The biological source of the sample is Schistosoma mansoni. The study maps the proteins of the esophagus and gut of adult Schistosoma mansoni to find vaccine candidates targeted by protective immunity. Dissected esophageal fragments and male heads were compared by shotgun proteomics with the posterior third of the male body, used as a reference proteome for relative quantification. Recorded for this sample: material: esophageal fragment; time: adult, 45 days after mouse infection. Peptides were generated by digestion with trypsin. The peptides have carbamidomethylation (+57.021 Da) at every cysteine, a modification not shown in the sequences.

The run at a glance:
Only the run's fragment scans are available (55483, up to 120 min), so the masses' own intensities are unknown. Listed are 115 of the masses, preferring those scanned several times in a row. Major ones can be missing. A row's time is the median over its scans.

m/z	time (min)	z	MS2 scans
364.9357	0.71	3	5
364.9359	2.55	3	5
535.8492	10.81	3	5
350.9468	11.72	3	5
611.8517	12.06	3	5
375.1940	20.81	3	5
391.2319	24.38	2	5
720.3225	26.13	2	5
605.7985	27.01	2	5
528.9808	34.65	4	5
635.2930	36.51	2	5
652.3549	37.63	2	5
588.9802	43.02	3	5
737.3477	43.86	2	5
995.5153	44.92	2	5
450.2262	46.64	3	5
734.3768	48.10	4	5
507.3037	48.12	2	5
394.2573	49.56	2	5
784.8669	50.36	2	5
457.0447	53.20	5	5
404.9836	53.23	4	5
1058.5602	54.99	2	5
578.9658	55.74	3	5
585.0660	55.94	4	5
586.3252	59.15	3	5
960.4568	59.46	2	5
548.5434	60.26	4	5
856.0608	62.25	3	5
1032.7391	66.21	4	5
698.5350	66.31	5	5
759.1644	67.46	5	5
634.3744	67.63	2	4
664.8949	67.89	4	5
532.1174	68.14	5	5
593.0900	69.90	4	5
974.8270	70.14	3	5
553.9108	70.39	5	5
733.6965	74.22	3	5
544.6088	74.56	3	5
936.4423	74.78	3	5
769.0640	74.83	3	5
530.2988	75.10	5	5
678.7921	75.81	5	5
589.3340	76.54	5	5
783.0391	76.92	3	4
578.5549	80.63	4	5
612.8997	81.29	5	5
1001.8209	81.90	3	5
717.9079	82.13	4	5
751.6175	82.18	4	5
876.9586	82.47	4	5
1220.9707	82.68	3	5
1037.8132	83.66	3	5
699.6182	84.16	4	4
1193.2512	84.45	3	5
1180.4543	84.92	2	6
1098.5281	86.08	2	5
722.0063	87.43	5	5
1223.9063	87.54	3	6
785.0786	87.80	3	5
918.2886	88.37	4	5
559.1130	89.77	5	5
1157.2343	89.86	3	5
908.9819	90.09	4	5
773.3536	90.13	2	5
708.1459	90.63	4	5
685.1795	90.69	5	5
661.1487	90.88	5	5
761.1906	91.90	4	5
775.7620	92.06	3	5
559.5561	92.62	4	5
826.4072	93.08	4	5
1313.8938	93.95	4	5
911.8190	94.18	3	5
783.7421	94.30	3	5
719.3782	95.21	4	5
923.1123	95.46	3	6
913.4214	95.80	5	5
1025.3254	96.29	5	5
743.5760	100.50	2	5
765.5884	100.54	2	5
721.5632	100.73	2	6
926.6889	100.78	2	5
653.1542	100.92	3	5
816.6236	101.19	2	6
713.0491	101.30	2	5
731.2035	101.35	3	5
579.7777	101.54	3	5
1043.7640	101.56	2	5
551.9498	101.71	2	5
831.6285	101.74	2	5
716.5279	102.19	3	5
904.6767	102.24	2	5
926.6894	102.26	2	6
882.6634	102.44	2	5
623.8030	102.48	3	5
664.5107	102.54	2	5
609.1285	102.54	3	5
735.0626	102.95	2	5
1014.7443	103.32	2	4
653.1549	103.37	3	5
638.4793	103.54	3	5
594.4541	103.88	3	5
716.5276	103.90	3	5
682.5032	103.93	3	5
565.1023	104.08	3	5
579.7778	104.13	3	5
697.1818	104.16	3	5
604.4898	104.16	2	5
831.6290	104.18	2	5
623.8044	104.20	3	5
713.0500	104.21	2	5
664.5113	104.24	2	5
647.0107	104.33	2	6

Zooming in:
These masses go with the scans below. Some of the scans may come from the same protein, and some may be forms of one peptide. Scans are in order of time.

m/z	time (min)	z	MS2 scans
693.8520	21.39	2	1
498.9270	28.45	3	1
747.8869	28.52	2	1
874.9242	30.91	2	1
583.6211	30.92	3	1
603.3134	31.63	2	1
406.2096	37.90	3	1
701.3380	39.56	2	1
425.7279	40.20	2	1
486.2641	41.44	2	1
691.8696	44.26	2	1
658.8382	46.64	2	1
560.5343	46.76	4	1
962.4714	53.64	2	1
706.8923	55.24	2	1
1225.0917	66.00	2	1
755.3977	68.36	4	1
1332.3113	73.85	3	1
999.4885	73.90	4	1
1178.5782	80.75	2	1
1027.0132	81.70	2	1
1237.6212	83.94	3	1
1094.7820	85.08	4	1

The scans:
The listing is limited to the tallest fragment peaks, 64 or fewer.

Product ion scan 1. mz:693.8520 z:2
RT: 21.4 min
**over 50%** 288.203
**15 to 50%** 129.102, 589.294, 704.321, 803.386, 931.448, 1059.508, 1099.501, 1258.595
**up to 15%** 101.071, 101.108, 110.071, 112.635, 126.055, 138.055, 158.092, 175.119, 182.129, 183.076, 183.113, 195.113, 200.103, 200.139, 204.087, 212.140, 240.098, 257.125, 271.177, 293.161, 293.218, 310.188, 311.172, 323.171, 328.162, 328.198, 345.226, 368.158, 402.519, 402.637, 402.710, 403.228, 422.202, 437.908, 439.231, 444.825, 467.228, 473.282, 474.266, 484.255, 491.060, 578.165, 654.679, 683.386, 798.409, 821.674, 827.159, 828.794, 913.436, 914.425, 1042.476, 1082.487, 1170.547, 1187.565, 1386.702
Proposed peptides:
- KAQQQVDDADLR	near certain, 99%
Assignments: 101.071 is imm. Q, 101.108 is a1, 158.092 is y1-NH3, 175.119 is y1, 182.129 is b2-H2O, 183.113 is b2-NH3, 200.103 is int(AQ), 200.139 is b2, 257.125 is int(QQ), 271.177 is y2-NH3, 288.203 is y2, 310.188 is b3-H2O, 311.172 is b3-NH3, 328.162 is int(AQQ), 328.198 is b3, 403.228 is y3, 439.231 is b4-NH3, 474.266 is y4, 484.255 is int(QQQV), 589.294 is y5, 683.386 is b6, 704.321 is y6, 798.409 is b7, 803.386 is y7, 913.436 is b8, 914.425 is y8-NH3, 931.448 is y8, 1042.476 is y9-NH3, 1059.508 is y9, 1099.501 is b10, 1170.547 is y10-NH3, 1187.565 is y10, 1258.595 is y11, 1386.702 is precursor

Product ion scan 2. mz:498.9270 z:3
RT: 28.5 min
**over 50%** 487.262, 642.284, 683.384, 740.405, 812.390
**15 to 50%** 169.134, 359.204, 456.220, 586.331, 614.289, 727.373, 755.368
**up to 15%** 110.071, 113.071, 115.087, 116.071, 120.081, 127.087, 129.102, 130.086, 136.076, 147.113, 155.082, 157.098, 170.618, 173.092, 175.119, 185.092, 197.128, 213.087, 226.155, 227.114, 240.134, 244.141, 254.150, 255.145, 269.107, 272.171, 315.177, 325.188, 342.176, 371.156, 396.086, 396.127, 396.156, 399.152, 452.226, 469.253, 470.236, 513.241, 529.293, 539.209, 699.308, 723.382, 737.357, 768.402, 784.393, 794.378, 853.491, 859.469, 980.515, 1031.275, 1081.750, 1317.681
Proposed peptides:
- SRPDGELGPVQSPR	near certain, 99%
Assignments: 127.087 is int(GP-CO), 155.082 is int(GP), 157.098 is int(SP-CO), 169.134 is int(PV-CO), 175.119 is y1, 185.092 is int(SP), 197.128 is int(PV), 213.087 is int(PD), 227.114 is b2-NH3, 244.141 is b2, 254.150 is int(GPV), 255.145 is y2-NH3, 272.171 is y2, 325.188 is int(PVQ), 342.176 is y3-NH3, 359.204 is y3, 399.152 is int(PDGE), 456.220 is b4, 469.253 is y4-H2O, 470.236 is y4-NH3, 487.262 is y4, 513.241 is b5, 586.331 is y5, 614.289 is a6, 642.284 is b6, 683.384 is y6, 723.382 is y7-NH3, 727.373 is a7, 737.357 is b7-H2O, 740.405 is y7, 755.368 is b7, 784.393 is a8, 794.378 is b8-H2O, 812.390 is b8, 853.491 is y8

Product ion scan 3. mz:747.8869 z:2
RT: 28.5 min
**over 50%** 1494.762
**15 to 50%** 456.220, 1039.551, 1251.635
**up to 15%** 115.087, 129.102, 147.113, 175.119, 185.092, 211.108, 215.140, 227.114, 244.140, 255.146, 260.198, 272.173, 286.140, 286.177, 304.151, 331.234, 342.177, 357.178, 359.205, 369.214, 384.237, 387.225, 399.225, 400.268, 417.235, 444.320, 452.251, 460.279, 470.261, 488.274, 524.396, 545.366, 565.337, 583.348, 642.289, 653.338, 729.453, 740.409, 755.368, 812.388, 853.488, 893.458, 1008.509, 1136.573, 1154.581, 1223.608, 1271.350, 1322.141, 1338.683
Same neutral mass as scan 2, in a different charge state and at about the same time. Shared peaks include that scan's b6, b7, b8, y1, y2, y3, y7 and y8.
Proposed peptides:
- SRPDGELGPVQSPR	near certain, 99%
Assignments: 175.119 is y1, 185.092 is int(SP), 227.114 is b2-NH3, 244.140 is b2, 255.146 is y2-NH3, 272.173 is y2, 342.177 is y3-NH3, 357.178 is int(GELG), 359.205 is y3, 456.220 is b4, 642.289 is b6, 740.409 is y7, 755.368 is b7, 812.388 is b8, 853.488 is y8, 1008.509 is b10, 1039.551 is y10, 1136.573 is b11, 1154.581 is y11, 1223.608 is b12, 1251.635 is y12, 1494.762 is precursor

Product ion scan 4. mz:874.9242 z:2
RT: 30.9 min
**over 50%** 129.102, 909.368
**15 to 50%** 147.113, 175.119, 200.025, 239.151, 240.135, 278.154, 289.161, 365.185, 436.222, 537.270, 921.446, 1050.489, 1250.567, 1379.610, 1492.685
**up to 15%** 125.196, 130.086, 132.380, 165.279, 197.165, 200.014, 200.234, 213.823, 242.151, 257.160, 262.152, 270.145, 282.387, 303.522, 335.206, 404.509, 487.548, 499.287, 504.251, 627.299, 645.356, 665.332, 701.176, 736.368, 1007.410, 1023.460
Proposed peptides:
- KQLEEAENAAQTASMK	near certain, 99%
Assignments: 129.102 is y1-H2O, 130.086 is y1-NH3, 147.113 is y1, 239.151 is b2-H2O, 240.135 is b2-NH3, 242.151 is int(QL), 257.160 is b2, 278.154 is y2, 365.185 is y3, 436.222 is y4, 499.287 is b4, 537.270 is y5, 665.332 is y6, 736.368 is y7, 921.446 is y9, 1050.489 is y10, 1250.567 is y12, 1379.610 is y13, 1492.685 is y14

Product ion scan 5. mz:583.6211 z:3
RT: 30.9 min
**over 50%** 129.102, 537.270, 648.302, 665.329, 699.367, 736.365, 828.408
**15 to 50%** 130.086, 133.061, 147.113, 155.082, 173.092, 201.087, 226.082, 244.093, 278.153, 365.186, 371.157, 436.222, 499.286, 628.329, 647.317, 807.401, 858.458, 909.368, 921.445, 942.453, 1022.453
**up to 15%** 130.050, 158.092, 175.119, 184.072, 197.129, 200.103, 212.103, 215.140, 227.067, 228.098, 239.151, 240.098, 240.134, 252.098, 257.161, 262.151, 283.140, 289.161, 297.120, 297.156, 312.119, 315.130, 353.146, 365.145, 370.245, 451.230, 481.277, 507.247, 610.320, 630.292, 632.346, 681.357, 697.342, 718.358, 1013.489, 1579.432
The same neutral mass as scan 4, at another charge and at about the same time. Shared peaks include that scan's y1, y2, y3, y4, y5, y6, y7 and y9.
Proposed peptides:
- KQLEEAENAAQTASMK	near certain, 99%
Assignments: 129.102 is y1-H2O, 130.086 is y1-NH3, 147.113 is y1, 155.082 is int(TA-H2O), 173.092 is int(TA), 200.103 is int(AQ), 201.087 is int(EA), 226.082 is int(EN-H2O), 239.151 is b2-H2O, 240.134 is b2-NH3, 244.093 is int(EN), 257.161 is b2, 278.153 is y2, 297.120 is int(AEN-H2O), 315.130 is int(AEN), 365.186 is y3, 370.245 is b3, 436.222 is y4, 481.277 is b4-H2O, 499.286 is b4, 507.247 is b9 2+, 537.270 is y5, 610.320 is b5-H2O, 628.329 is b5, 647.317 is y6-H2O, 648.302 is y6-NH3, 665.329 is y6, 681.357 is b6-H2O, 699.367 is b6, 718.358 is y7-H2O, 736.365 is y7, 807.401 is y8, 828.408 is b7, 921.445 is y9, 942.453 is b8, 1013.489 is b9

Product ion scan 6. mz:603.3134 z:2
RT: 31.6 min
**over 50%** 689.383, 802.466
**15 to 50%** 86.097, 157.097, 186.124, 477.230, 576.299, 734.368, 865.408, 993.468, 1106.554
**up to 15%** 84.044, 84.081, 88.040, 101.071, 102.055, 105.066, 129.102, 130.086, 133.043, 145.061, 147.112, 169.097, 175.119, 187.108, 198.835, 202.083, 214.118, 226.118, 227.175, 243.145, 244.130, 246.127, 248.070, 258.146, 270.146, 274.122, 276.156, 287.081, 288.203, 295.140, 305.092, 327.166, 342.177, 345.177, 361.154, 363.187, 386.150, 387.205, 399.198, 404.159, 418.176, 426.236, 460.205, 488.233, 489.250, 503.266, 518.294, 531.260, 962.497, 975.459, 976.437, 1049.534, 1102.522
Proposed peptides:
- VGSCIIVNSEK	near certain, 99%
Assignments: 84.044 is imm. E-H2O, 84.081 is imm. K-NH3, 86.097 is imm. L/I, 102.055 is imm. E, 129.102 is a2, 130.086 is y1-NH3, 133.043 is imm. C(cam), 145.061 is int(GS), 147.112 is y1, 157.097 is b2, 202.083 is int(NS), 226.118 is b3-H2O, 227.175 is int(II), 244.130 is b3, 246.127 is int(CI-CO), 248.070 is int(SC), 258.146 is y2-H2O, 274.122 is int(CI), 276.156 is y2, 287.081 is int(GSC-H2O), 305.092 is int(GSC), 345.177 is y3-H2O, 361.154 is int(SCI), 363.187 is y3, 386.150 is b4-H2O, 387.205 is int(CII), 404.159 is b4, 418.176 is int(GSCI), 460.205 is y4-NH3, 477.230 is y4, 576.299 is y5, 689.383 is y6, 802.466 is y7, 962.497 is y8, 1049.534 is y9, 1106.554 is y10
Looks chimeric with: NVQMSETEIR (2+, m/z 603.79): 175.119 is y1, 214.118 is b2, 288.203 is y2, 342.177 is b3, 518.294 is y4, 734.368 is y6, 865.408 is y7, 993.468 is y8

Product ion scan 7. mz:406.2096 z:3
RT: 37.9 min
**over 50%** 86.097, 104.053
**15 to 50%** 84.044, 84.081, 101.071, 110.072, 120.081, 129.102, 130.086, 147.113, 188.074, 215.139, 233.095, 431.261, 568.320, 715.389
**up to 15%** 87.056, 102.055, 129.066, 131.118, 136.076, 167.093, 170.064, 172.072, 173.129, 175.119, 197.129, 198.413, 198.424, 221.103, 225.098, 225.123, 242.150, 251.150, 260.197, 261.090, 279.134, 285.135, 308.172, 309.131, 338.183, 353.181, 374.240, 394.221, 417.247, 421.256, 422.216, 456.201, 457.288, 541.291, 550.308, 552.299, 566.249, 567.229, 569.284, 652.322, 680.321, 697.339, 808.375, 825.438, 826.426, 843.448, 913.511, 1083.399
Proposed peptides:
- MELQFHGNLK	near certain, 99%
Assignments: 84.044 is imm. E-H2O, 84.081 is imm. K-NH3, 86.097 is imm. L/I, 87.056 is imm. N, 101.071 is imm. Q, 102.055 is imm. E, 104.053 is imm. M, 110.072 is imm. H, 120.081 is imm. F, 129.102 is y1-H2O, 130.086 is y1-NH3, 147.113 is y1, 172.072 is int(GN), 233.095 is a2, 242.150 is int(LQ), 260.197 is y2, 261.090 is b2, 285.135 is int(FH), 309.131 is int(HGN), 374.240 is y3, 422.216 is int(HGNL), 431.261 is y4, 456.201 is int(FHGN), 568.320 is y5, 715.389 is y6, 826.426 is y7-NH3, 843.448 is y7

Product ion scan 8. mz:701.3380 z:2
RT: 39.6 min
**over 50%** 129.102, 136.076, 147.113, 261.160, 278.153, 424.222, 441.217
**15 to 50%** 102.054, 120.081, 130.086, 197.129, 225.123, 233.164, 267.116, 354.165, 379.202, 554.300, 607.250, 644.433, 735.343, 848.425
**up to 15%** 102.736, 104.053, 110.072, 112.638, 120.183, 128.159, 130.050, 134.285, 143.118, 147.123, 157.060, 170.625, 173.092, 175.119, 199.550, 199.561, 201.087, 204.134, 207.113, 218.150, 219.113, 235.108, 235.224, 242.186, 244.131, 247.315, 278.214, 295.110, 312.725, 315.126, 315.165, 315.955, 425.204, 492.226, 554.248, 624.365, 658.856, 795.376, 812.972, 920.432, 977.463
Proposed peptides:
- (-17.03)-QLEAELKDCNAK	near certain, 99%
Assignments: 102.054 is imm. E, 129.102 is y1-H2O, 130.086 is y1-NH3, 147.113 is y1, 197.129 is a2, 207.113 is b2-H2O, 218.150 is y2, 225.123 is b2, 315.165 is y3-NH3, 354.165 is b3, 425.204 is b4, 492.226 is y4, 554.248 is b5, 607.250 is y5, 735.343 is y6, 848.425 is y7, 977.463 is y8

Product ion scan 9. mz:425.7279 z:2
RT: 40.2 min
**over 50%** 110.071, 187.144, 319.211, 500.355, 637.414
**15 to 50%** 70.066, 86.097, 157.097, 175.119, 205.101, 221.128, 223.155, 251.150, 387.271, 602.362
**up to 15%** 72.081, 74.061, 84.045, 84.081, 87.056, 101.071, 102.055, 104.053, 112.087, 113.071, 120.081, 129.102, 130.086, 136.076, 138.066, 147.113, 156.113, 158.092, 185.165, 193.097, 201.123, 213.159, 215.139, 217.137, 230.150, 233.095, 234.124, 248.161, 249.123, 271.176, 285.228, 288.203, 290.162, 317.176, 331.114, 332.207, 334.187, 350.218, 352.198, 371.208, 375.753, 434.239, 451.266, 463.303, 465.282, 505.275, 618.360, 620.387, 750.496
Proposed peptides:
- TMIAWTK	very likely, 90%
Assignments: 74.061 is a1, 84.081 is imm. K-NH3, 86.097 is imm. L/I, 104.053 is imm. M, 129.102 is y1-H2O, 130.086 is y1-NH3, 147.113 is y1, 205.101 is a2, 230.150 is y2-H2O, 233.095 is b2, 248.161 is y2, 434.239 is y3, 505.275 is y4, 618.360 is y5

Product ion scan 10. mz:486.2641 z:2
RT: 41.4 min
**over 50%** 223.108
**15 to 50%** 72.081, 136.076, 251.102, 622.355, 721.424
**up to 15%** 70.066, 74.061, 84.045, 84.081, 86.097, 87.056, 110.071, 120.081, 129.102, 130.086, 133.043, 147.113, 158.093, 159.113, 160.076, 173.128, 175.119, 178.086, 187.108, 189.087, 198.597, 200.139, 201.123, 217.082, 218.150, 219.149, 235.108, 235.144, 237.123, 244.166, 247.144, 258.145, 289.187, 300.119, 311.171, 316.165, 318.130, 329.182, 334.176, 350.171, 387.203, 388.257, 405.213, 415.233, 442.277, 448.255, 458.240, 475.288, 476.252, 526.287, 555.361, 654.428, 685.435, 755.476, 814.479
Proposed peptides:
- SYVFSVAAK	near certain, 99%
Assignments: 72.081 is imm. V, 84.081 is imm. K-NH3, 120.081 is imm. F, 129.102 is y1-H2O, 130.086 is y1-NH3, 136.076 is imm. Y, 147.113 is y1, 159.113 is int(SV-CO), 187.108 is int(SV), 200.139 is y2-H2O, 201.123 is y2-NH3, 218.150 is y2, 219.149 is int(VF-CO), 223.108 is a2, 235.108 is int(FS), 247.144 is int(VF), 251.102 is b2, 258.145 is int(SVA), 289.187 is y3, 316.165 is int(VFS-H2O), 329.182 is int(SVAA), 334.176 is int(VFS), 350.171 is b3, 388.257 is y4, 405.213 is int(FSVA), 475.288 is y5, 622.355 is y6, 721.424 is y7

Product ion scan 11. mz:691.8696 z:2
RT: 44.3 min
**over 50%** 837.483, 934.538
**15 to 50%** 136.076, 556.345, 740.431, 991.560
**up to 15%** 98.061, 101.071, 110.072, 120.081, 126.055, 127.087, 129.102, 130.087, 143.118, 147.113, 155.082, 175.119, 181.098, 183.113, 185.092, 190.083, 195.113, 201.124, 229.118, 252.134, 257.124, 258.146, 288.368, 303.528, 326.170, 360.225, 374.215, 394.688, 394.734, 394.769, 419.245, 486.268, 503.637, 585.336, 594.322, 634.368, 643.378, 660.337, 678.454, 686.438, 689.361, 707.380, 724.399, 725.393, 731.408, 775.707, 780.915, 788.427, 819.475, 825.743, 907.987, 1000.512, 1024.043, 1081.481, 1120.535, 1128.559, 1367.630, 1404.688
Proposed peptides:
- LDYGPPPSPVNVK	near certain, 99%
Assignments: 127.087 is int(GP-CO), 129.102 is y1-H2O, 130.087 is y1-NH3, 136.076 is imm. Y, 147.113 is y1, 155.082 is int(GP), 185.092 is int(PS), 195.113 is int(PP), 201.124 is a2, 229.118 is b2, 252.134 is int(GPP), 360.225 is y3, 419.245 is y8 2+, 556.345 is y5, 594.322 is int(PSPVNV), 643.378 is y6, 740.431 is y7, 819.475 is y8-H2O, 837.483 is y8, 934.538 is y9, 991.560 is y10, 1120.535 is b11-NH3

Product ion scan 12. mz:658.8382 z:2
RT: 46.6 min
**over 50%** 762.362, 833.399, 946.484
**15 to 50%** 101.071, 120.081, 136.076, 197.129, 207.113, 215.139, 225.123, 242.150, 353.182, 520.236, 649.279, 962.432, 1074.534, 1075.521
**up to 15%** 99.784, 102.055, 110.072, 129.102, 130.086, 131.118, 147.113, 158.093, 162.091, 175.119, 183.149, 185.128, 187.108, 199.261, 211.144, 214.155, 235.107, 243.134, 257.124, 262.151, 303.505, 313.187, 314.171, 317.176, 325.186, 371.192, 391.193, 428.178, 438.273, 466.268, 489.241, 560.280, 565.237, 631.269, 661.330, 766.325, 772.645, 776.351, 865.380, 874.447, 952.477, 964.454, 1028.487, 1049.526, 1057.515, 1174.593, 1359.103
Proposed peptides:
- ELQLALEEESR	near certain, 99%
Assignments: 101.071 is imm. Q, 102.055 is a1, 158.093 is y1-NH3, 175.119 is y1, 185.128 is int(LA), 214.155 is int(LQ-CO), 215.139 is a2, 225.123 is b2-H2O, 242.150 is int(LQ), 243.134 is b2, 262.151 is y2, 313.187 is int(QLA), 314.171 is int(ALE), 353.182 is b3-H2O, 371.192 is b3, 391.193 is y3, 466.268 is b4-H2O, 520.236 is y4, 631.269 is y5-H2O, 649.279 is y5, 762.362 is y6, 833.399 is y7, 946.484 is y8, 1057.515 is y9-NH3, 1074.534 is y9

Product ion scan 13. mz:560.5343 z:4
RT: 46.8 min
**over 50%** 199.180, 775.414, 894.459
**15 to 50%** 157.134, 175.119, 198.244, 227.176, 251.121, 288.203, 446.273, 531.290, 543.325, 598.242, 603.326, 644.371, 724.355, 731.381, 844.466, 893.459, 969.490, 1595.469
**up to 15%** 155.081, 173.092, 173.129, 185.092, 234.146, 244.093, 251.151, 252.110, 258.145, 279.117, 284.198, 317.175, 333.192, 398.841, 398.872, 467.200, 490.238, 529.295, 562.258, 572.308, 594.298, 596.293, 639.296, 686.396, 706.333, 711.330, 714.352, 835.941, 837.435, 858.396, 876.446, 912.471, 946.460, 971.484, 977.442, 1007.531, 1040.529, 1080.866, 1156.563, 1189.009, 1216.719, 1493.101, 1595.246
Proposed peptides:
- ALKESVQAEQDAGHMINELR	very likely, 90%
Assignments: 157.134 is a2, 175.119 is y1, 244.093 is int(DAG), 288.203 is y2, 529.295 is b5, 531.290 is y4, 644.371 is y5, 775.414 is y6, 894.459 is y7-H2O, 912.471 is y7, 969.490 is y8, 1040.529 is y9

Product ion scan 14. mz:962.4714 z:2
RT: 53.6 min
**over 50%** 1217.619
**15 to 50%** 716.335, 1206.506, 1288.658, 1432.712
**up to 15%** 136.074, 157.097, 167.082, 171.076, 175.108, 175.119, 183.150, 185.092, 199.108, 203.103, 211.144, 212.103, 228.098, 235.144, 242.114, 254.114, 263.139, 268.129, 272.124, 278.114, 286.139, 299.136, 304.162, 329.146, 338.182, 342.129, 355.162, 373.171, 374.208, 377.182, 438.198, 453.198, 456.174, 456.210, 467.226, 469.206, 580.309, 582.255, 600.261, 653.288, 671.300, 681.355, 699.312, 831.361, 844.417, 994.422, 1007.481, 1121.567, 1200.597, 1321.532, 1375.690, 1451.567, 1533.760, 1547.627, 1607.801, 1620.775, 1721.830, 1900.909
Proposed peptides:
- TTTSTGSAPLYYTIEYR	near certain, 99%
Assignments: 136.074 is imm. Y, 175.108 is a2, 175.119 is y1, 183.150 is int(PL-CO), 185.092 is b2-H2O, 203.103 is b2, 211.144 is int(PL), 286.139 is b3-H2O, 338.182 is y2, 373.171 is b4-H2O, 374.208 is int(PLY), 467.226 is y3, 580.309 is y4, 681.355 is y5, 844.417 is y6, 1007.481 is y7, 1200.597 is y9-NH3, 1217.619 is y9, 1288.658 is y10, 1375.690 is y11, 1432.712 is y12, 1533.760 is y13, 1721.830 is y15
Looks chimeric with: VYNPEDPDYDPWEER (2+, m/z 962.40): 263.139 is b2, 304.162 is y2, 377.182 is b3, 716.335 is y5, 831.361 is y6, 994.422 is y7, 1206.506 is y9, 1321.532 is y10, 1547.627 is y12

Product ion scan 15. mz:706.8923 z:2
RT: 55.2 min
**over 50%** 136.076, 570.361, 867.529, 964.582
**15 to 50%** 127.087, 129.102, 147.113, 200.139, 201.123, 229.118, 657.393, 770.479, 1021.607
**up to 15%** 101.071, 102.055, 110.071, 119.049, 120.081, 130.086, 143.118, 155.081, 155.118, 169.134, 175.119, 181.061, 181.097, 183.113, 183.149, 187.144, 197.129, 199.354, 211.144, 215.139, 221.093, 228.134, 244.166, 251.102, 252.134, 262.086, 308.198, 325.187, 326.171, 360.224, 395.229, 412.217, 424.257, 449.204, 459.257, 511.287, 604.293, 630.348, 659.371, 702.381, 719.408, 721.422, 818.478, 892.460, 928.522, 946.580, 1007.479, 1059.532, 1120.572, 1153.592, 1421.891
Proposed peptides:
- LDYGPPLSPINVK	near certain, 99%
Assignments: 127.087 is int(GP-CO), 129.102 is y1-H2O, 130.086 is y1-NH3, 136.076 is imm. Y, 147.113 is y1, 155.081 is int(GP), 183.149 is int(PL-CO), 200.139 is int(IN-CO), 201.123 is a2, 211.144 is int(PL), 221.093 is int(YG), 228.134 is int(IN), 229.118 is b2, 252.134 is int(GPP), 308.198 is int(PPL), 325.187 is int(PIN), 360.224 is y3, 395.229 is int(PPLS), 412.217 is int(SPIN), 424.257 is int(PINV), 449.204 is b4, 570.361 is y5, 657.393 is y6, 770.479 is y7, 867.529 is y8, 946.580 is y9-H2O, 964.582 is y9, 1021.607 is y10
Looks chimeric with: LTSSTNIQIVGDDLTVTNPK (3+, m/z 706.04): 215.139 is b2, 244.166 is y2, 459.257 is y4, 604.293 is b6, 659.371 is y6, 1059.532 is y10

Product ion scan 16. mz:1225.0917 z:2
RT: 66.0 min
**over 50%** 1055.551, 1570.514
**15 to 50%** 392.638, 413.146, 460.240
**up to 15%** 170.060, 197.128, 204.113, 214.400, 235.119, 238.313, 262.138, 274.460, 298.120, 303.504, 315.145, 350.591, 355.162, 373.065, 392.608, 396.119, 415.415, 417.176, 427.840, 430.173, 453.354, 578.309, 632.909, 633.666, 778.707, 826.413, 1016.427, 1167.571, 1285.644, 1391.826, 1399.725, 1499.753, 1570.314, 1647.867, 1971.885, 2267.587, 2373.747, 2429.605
Proposed peptides:
- WQDVSADFTITEPHFTLPTDK selected as M+1	very likely, 90%
Assignments: 262.138 is y2, 298.120 is b2-NH3, 315.145 is b2, 413.146 is b3-NH3, 430.173 is b3, 460.240 is y4, 1055.551 is y9, 1167.571 is y10-NH3, 1285.644 is y11

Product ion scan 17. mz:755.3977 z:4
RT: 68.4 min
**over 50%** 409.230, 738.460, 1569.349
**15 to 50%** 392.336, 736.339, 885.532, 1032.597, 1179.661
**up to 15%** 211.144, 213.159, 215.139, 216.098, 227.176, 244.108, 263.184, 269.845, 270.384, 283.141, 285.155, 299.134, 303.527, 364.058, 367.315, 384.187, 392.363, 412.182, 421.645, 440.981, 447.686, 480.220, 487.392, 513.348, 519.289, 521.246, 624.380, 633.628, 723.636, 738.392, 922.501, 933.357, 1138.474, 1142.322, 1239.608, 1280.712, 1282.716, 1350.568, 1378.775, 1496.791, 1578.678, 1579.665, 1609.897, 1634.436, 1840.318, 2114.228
Proposed peptides:
- GVQPANEPIGHFYLSQTFFFPQIRPK	very likely, 90%
Assignments: 283.141 is int(PAN), 285.155 is b3, 412.182 is int(PANE), 513.348 is y4, 624.380 is y5-NH3, 738.460 is y6, 885.532 is y7, 1032.597 is y8, 1179.661 is y9, 1280.712 is y10

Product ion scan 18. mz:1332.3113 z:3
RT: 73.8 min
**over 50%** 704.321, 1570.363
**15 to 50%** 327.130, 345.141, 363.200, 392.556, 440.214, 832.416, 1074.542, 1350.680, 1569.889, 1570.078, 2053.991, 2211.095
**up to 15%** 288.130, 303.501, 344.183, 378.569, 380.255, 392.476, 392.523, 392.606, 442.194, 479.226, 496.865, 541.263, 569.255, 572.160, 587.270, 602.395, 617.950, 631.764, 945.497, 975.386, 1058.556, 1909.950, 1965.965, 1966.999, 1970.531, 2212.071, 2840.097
Proposed peptides:
- DQTIELTWEQPTDQVSASGPVTNFYIELKPEDSTR	very likely, 90%
Assignments: 327.130 is b3-H2O, 344.183 is int(TIE), 345.141 is b3, 363.200 is y3, 440.214 is b4-H2O, 442.194 is int(QPTD), 541.263 is int(PTDQV), 569.255 is b5-H2O, 587.270 is b5, 704.321 is y6, 832.416 is y7, 945.497 is y8, 1074.542 is y9, 1350.680 is y11, 1965.965 is y17, 2211.095 is y20

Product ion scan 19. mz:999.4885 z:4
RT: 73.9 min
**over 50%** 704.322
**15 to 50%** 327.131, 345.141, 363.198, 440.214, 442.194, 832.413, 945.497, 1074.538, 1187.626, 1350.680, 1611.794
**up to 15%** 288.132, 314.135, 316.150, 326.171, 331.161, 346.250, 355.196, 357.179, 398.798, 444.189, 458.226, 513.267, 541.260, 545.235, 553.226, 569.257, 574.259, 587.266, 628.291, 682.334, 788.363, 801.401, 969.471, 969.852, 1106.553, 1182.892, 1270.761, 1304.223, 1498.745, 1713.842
Same neutral mass as scan 18, at another charge and at about the same time. The peaks in common include that scan's b3, b5, y3, y6, y7, y8, y9 and y11.
Proposed peptides:
- DQTIELTWEQPTDQVSASGPVTNFYIELKPEDSTR	very likely, 90%
Assignments: 288.132 is int(TW), 314.135 is int(PTD), 327.131 is b3-H2O, 345.141 is b3, 355.196 is int(KPE), 363.198 is y3, 440.214 is b4-H2O, 442.194 is int(QPTD), 444.189 is int(WEQ), 458.226 is b4, 541.260 is int(PTDQV), 545.235 is int(TWEQ), 569.257 is b5-H2O, 587.266 is b5, 628.291 is int(PTDQVS), 682.334 is b6-H2O, 704.322 is y6, 801.401 is b7, 832.413 is y7, 945.497 is y8, 969.471 is b8-H2O, 1074.538 is y9, 1187.626 is y10, 1350.680 is y11, 1611.794 is y13

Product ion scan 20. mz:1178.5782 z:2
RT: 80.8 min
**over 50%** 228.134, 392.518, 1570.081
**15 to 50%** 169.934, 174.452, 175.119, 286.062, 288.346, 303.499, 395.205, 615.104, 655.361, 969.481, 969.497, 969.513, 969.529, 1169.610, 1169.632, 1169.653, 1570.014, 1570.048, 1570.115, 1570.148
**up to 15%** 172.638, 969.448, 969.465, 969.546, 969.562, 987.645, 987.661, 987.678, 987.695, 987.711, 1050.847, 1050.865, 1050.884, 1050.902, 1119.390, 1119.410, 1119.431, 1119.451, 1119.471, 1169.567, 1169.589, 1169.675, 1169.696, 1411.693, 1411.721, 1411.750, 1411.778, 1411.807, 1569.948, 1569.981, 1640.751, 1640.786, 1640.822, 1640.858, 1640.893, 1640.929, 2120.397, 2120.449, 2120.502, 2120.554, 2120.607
Proposed peptides:
- INIEDMNDLESITGGVFIGYR	very likely, 90%
Assignments: 175.119 is y1, 228.134 is b2, 395.205 is y3, 655.361 is y5, 969.513 is y9, 1169.567 is precursor-H2O 2+, 1169.632 is y11, 1411.750 is y13, 1640.822 is y15

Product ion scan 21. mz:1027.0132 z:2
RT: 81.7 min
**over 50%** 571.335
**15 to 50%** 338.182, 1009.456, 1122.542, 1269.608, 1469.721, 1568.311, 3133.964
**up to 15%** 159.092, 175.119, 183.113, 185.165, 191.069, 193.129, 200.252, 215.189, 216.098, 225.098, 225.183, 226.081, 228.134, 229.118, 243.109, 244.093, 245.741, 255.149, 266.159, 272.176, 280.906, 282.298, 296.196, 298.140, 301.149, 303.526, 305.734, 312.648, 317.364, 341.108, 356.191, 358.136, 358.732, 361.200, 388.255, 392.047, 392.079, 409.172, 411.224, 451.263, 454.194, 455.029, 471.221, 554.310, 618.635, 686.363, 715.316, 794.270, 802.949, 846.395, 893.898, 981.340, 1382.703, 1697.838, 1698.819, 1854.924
Proposed peptides:
- INQDLSLFLYCDPLWR	near certain, 99%
Assignments: 159.092 is imm. W, 175.119 is y1, 216.098 is int(QD-CO), 228.134 is b2, 229.118 is int(DL), 243.109 is int(NQ), 244.093 is int(QD), 338.182 is b3-H2O, 356.191 is b3, 358.136 is int(NQD), 361.200 is y2, 454.194 is b4-NH3, 471.221 is b4, 554.310 is y4-NH3, 571.335 is y4, 686.363 is y5, 846.395 is y6, 1009.456 is y7, 1122.542 is y8, 1269.608 is y9, 1382.703 is y10, 1469.721 is y11, 1697.838 is y13

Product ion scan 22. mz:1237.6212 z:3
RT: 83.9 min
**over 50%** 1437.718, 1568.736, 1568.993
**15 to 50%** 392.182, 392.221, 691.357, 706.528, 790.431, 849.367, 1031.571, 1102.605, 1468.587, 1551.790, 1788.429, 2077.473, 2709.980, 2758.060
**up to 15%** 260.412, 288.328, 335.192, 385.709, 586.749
Proposed peptides:
- FIDQGTIQSIHFTN(+0.98)LIDTDIGDYAIQVENITSK	long shot, 30%
- FIDQGTIQSIHFTNLIDTDIGDYAIQVENITSK selected as M+1	long shot, 15%
- FIDQGTIQ(+0.98)SIHFTNLIDTDIGDYAIQVENITSK	long shot, 5%
- FIDQ(+0.98)GTIQSIHFTNLIDTDIGDYAIQVENITSK	long shot, 5%
- other	toss-up, 45%
The extra dalton could be deamidation or an isotope peak.
Assignments, assuming the first: 335.192 is y3, 691.357 is y6, 790.431 is y7, 1031.571 is y9, 1102.605 is y10, 1437.718 is y13

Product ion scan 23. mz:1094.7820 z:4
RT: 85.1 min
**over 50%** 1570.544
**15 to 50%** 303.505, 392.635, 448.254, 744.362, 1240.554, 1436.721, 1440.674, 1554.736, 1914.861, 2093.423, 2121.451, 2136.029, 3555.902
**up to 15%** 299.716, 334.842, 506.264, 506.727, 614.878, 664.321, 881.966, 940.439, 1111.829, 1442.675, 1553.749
Proposed peptides:
- LDYGPPTPPLNVTASVSPSFAEPEDQIITVNWFESETATR	toss-up, 60%
- other	toss-up, 40%
Assignments: 448.254 is y4, 664.321 is y6, 744.362 is b7, 940.439 is y8, 1240.554 is y10, 1436.721 is b14, 1440.674 is y12, 1553.749 is y13, 2136.029 is y18

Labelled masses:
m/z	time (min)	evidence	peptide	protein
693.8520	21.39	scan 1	KAQQQVDDADLR	Paramyosin (A0A3Q0KEE5)
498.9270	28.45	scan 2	SRPDGELGPVQSPR	Titin (A0A5K4F423)
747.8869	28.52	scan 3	SRPDGELGPVQSPR	Titin (A0A5K4F423)
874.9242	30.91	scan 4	KQLEEAENAAQTASMK	Paramyosin (A0A3Q0KEE5)
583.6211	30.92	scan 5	KQLEEAENAAQTASMK	Paramyosin (A0A3Q0KEE5)
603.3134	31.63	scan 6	VGSCIIVNSEK	Integrin (A0A5K4F239)
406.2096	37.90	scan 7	MELQFHGNLK	Integrin (A0A5K4F239)
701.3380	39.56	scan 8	(-17.03)-QLEAELKDCNAK	Paramyosin (A0A3Q0KEE5)
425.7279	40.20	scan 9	TMIAWTK	Titin (A0A5K4F423)
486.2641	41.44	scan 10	SYVFSVAAK	Titin (A0A5K4F423)
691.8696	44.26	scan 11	LDYGPPPSPVNVK	a variant or close relative of Titin (A0A5K4F423)
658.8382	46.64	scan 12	ELQLALEEESR	Paramyosin (A0A3Q0KEE5)
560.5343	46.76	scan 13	ALKESVQAEQDAGHMINELR	Paramyosin (A0A3Q0KEE5)
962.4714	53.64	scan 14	TTTSTGSAPLYYTIEYR	Titin (A0A5K4F423)
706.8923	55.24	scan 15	LDYGPPLSPINVK	Titin (A0A5K4F423)
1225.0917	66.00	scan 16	WQDVSADFTITEPHFTLPTDK selected as M+1	Titin (A0A5K4F423)
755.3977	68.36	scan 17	GVQPANEPIGHFYLSQTFFFPQIRPK	Integrin (A0A5K4F239)
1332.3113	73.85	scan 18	DQTIELTWEQPTDQVSASGPVTNFYIELKPEDSTR	Titin (A0A5K4F423)
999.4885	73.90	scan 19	DQTIELTWEQPTDQVSASGPVTNFYIELKPEDSTR	Titin (A0A5K4F423)
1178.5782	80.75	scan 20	INIEDMNDLESITGGVFIGYR	Integrin (A0A5K4F239)
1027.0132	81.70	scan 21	INQDLSLFLYCDPLWR	Integrin (A0A5K4F239)
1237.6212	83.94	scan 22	FIDQGTIQSIHFTN(+0.98)LIDTDIGDYAIQVENITSK (only a guess)	Titin (A0A5K4F423), if the peptide is right
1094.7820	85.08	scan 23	LDYGPPTPPLNVTASVSPSFAEPEDQIITVNWFESETATR (uncertain)	Titin (A0A5K4F423), if the peptide is right

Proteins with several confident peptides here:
- Scans 1, 4, 5, 8, 12 and 13: 5 peptides of Paramyosin (A0A3Q0KEE5). These scans cover residues 705-716, 744-754, 769-788, 803-818 and 821-832 of its 932 residues.
- Scans 2, 3, 9, 10, 11, 14, 15, 16, 18 and 19: 8 peptides of Titin (A0A5K4F423) or of its close relatives. Scans 22 and 23 may belong here too.
- Scans 6, 7, 17, 20 and 21: 5 peptides of Integrin (A0A5K4F239). These scans cover residues 220-235, 713-733, 861-870, 1116-1126 and 1275-1300 of its 1467 residues.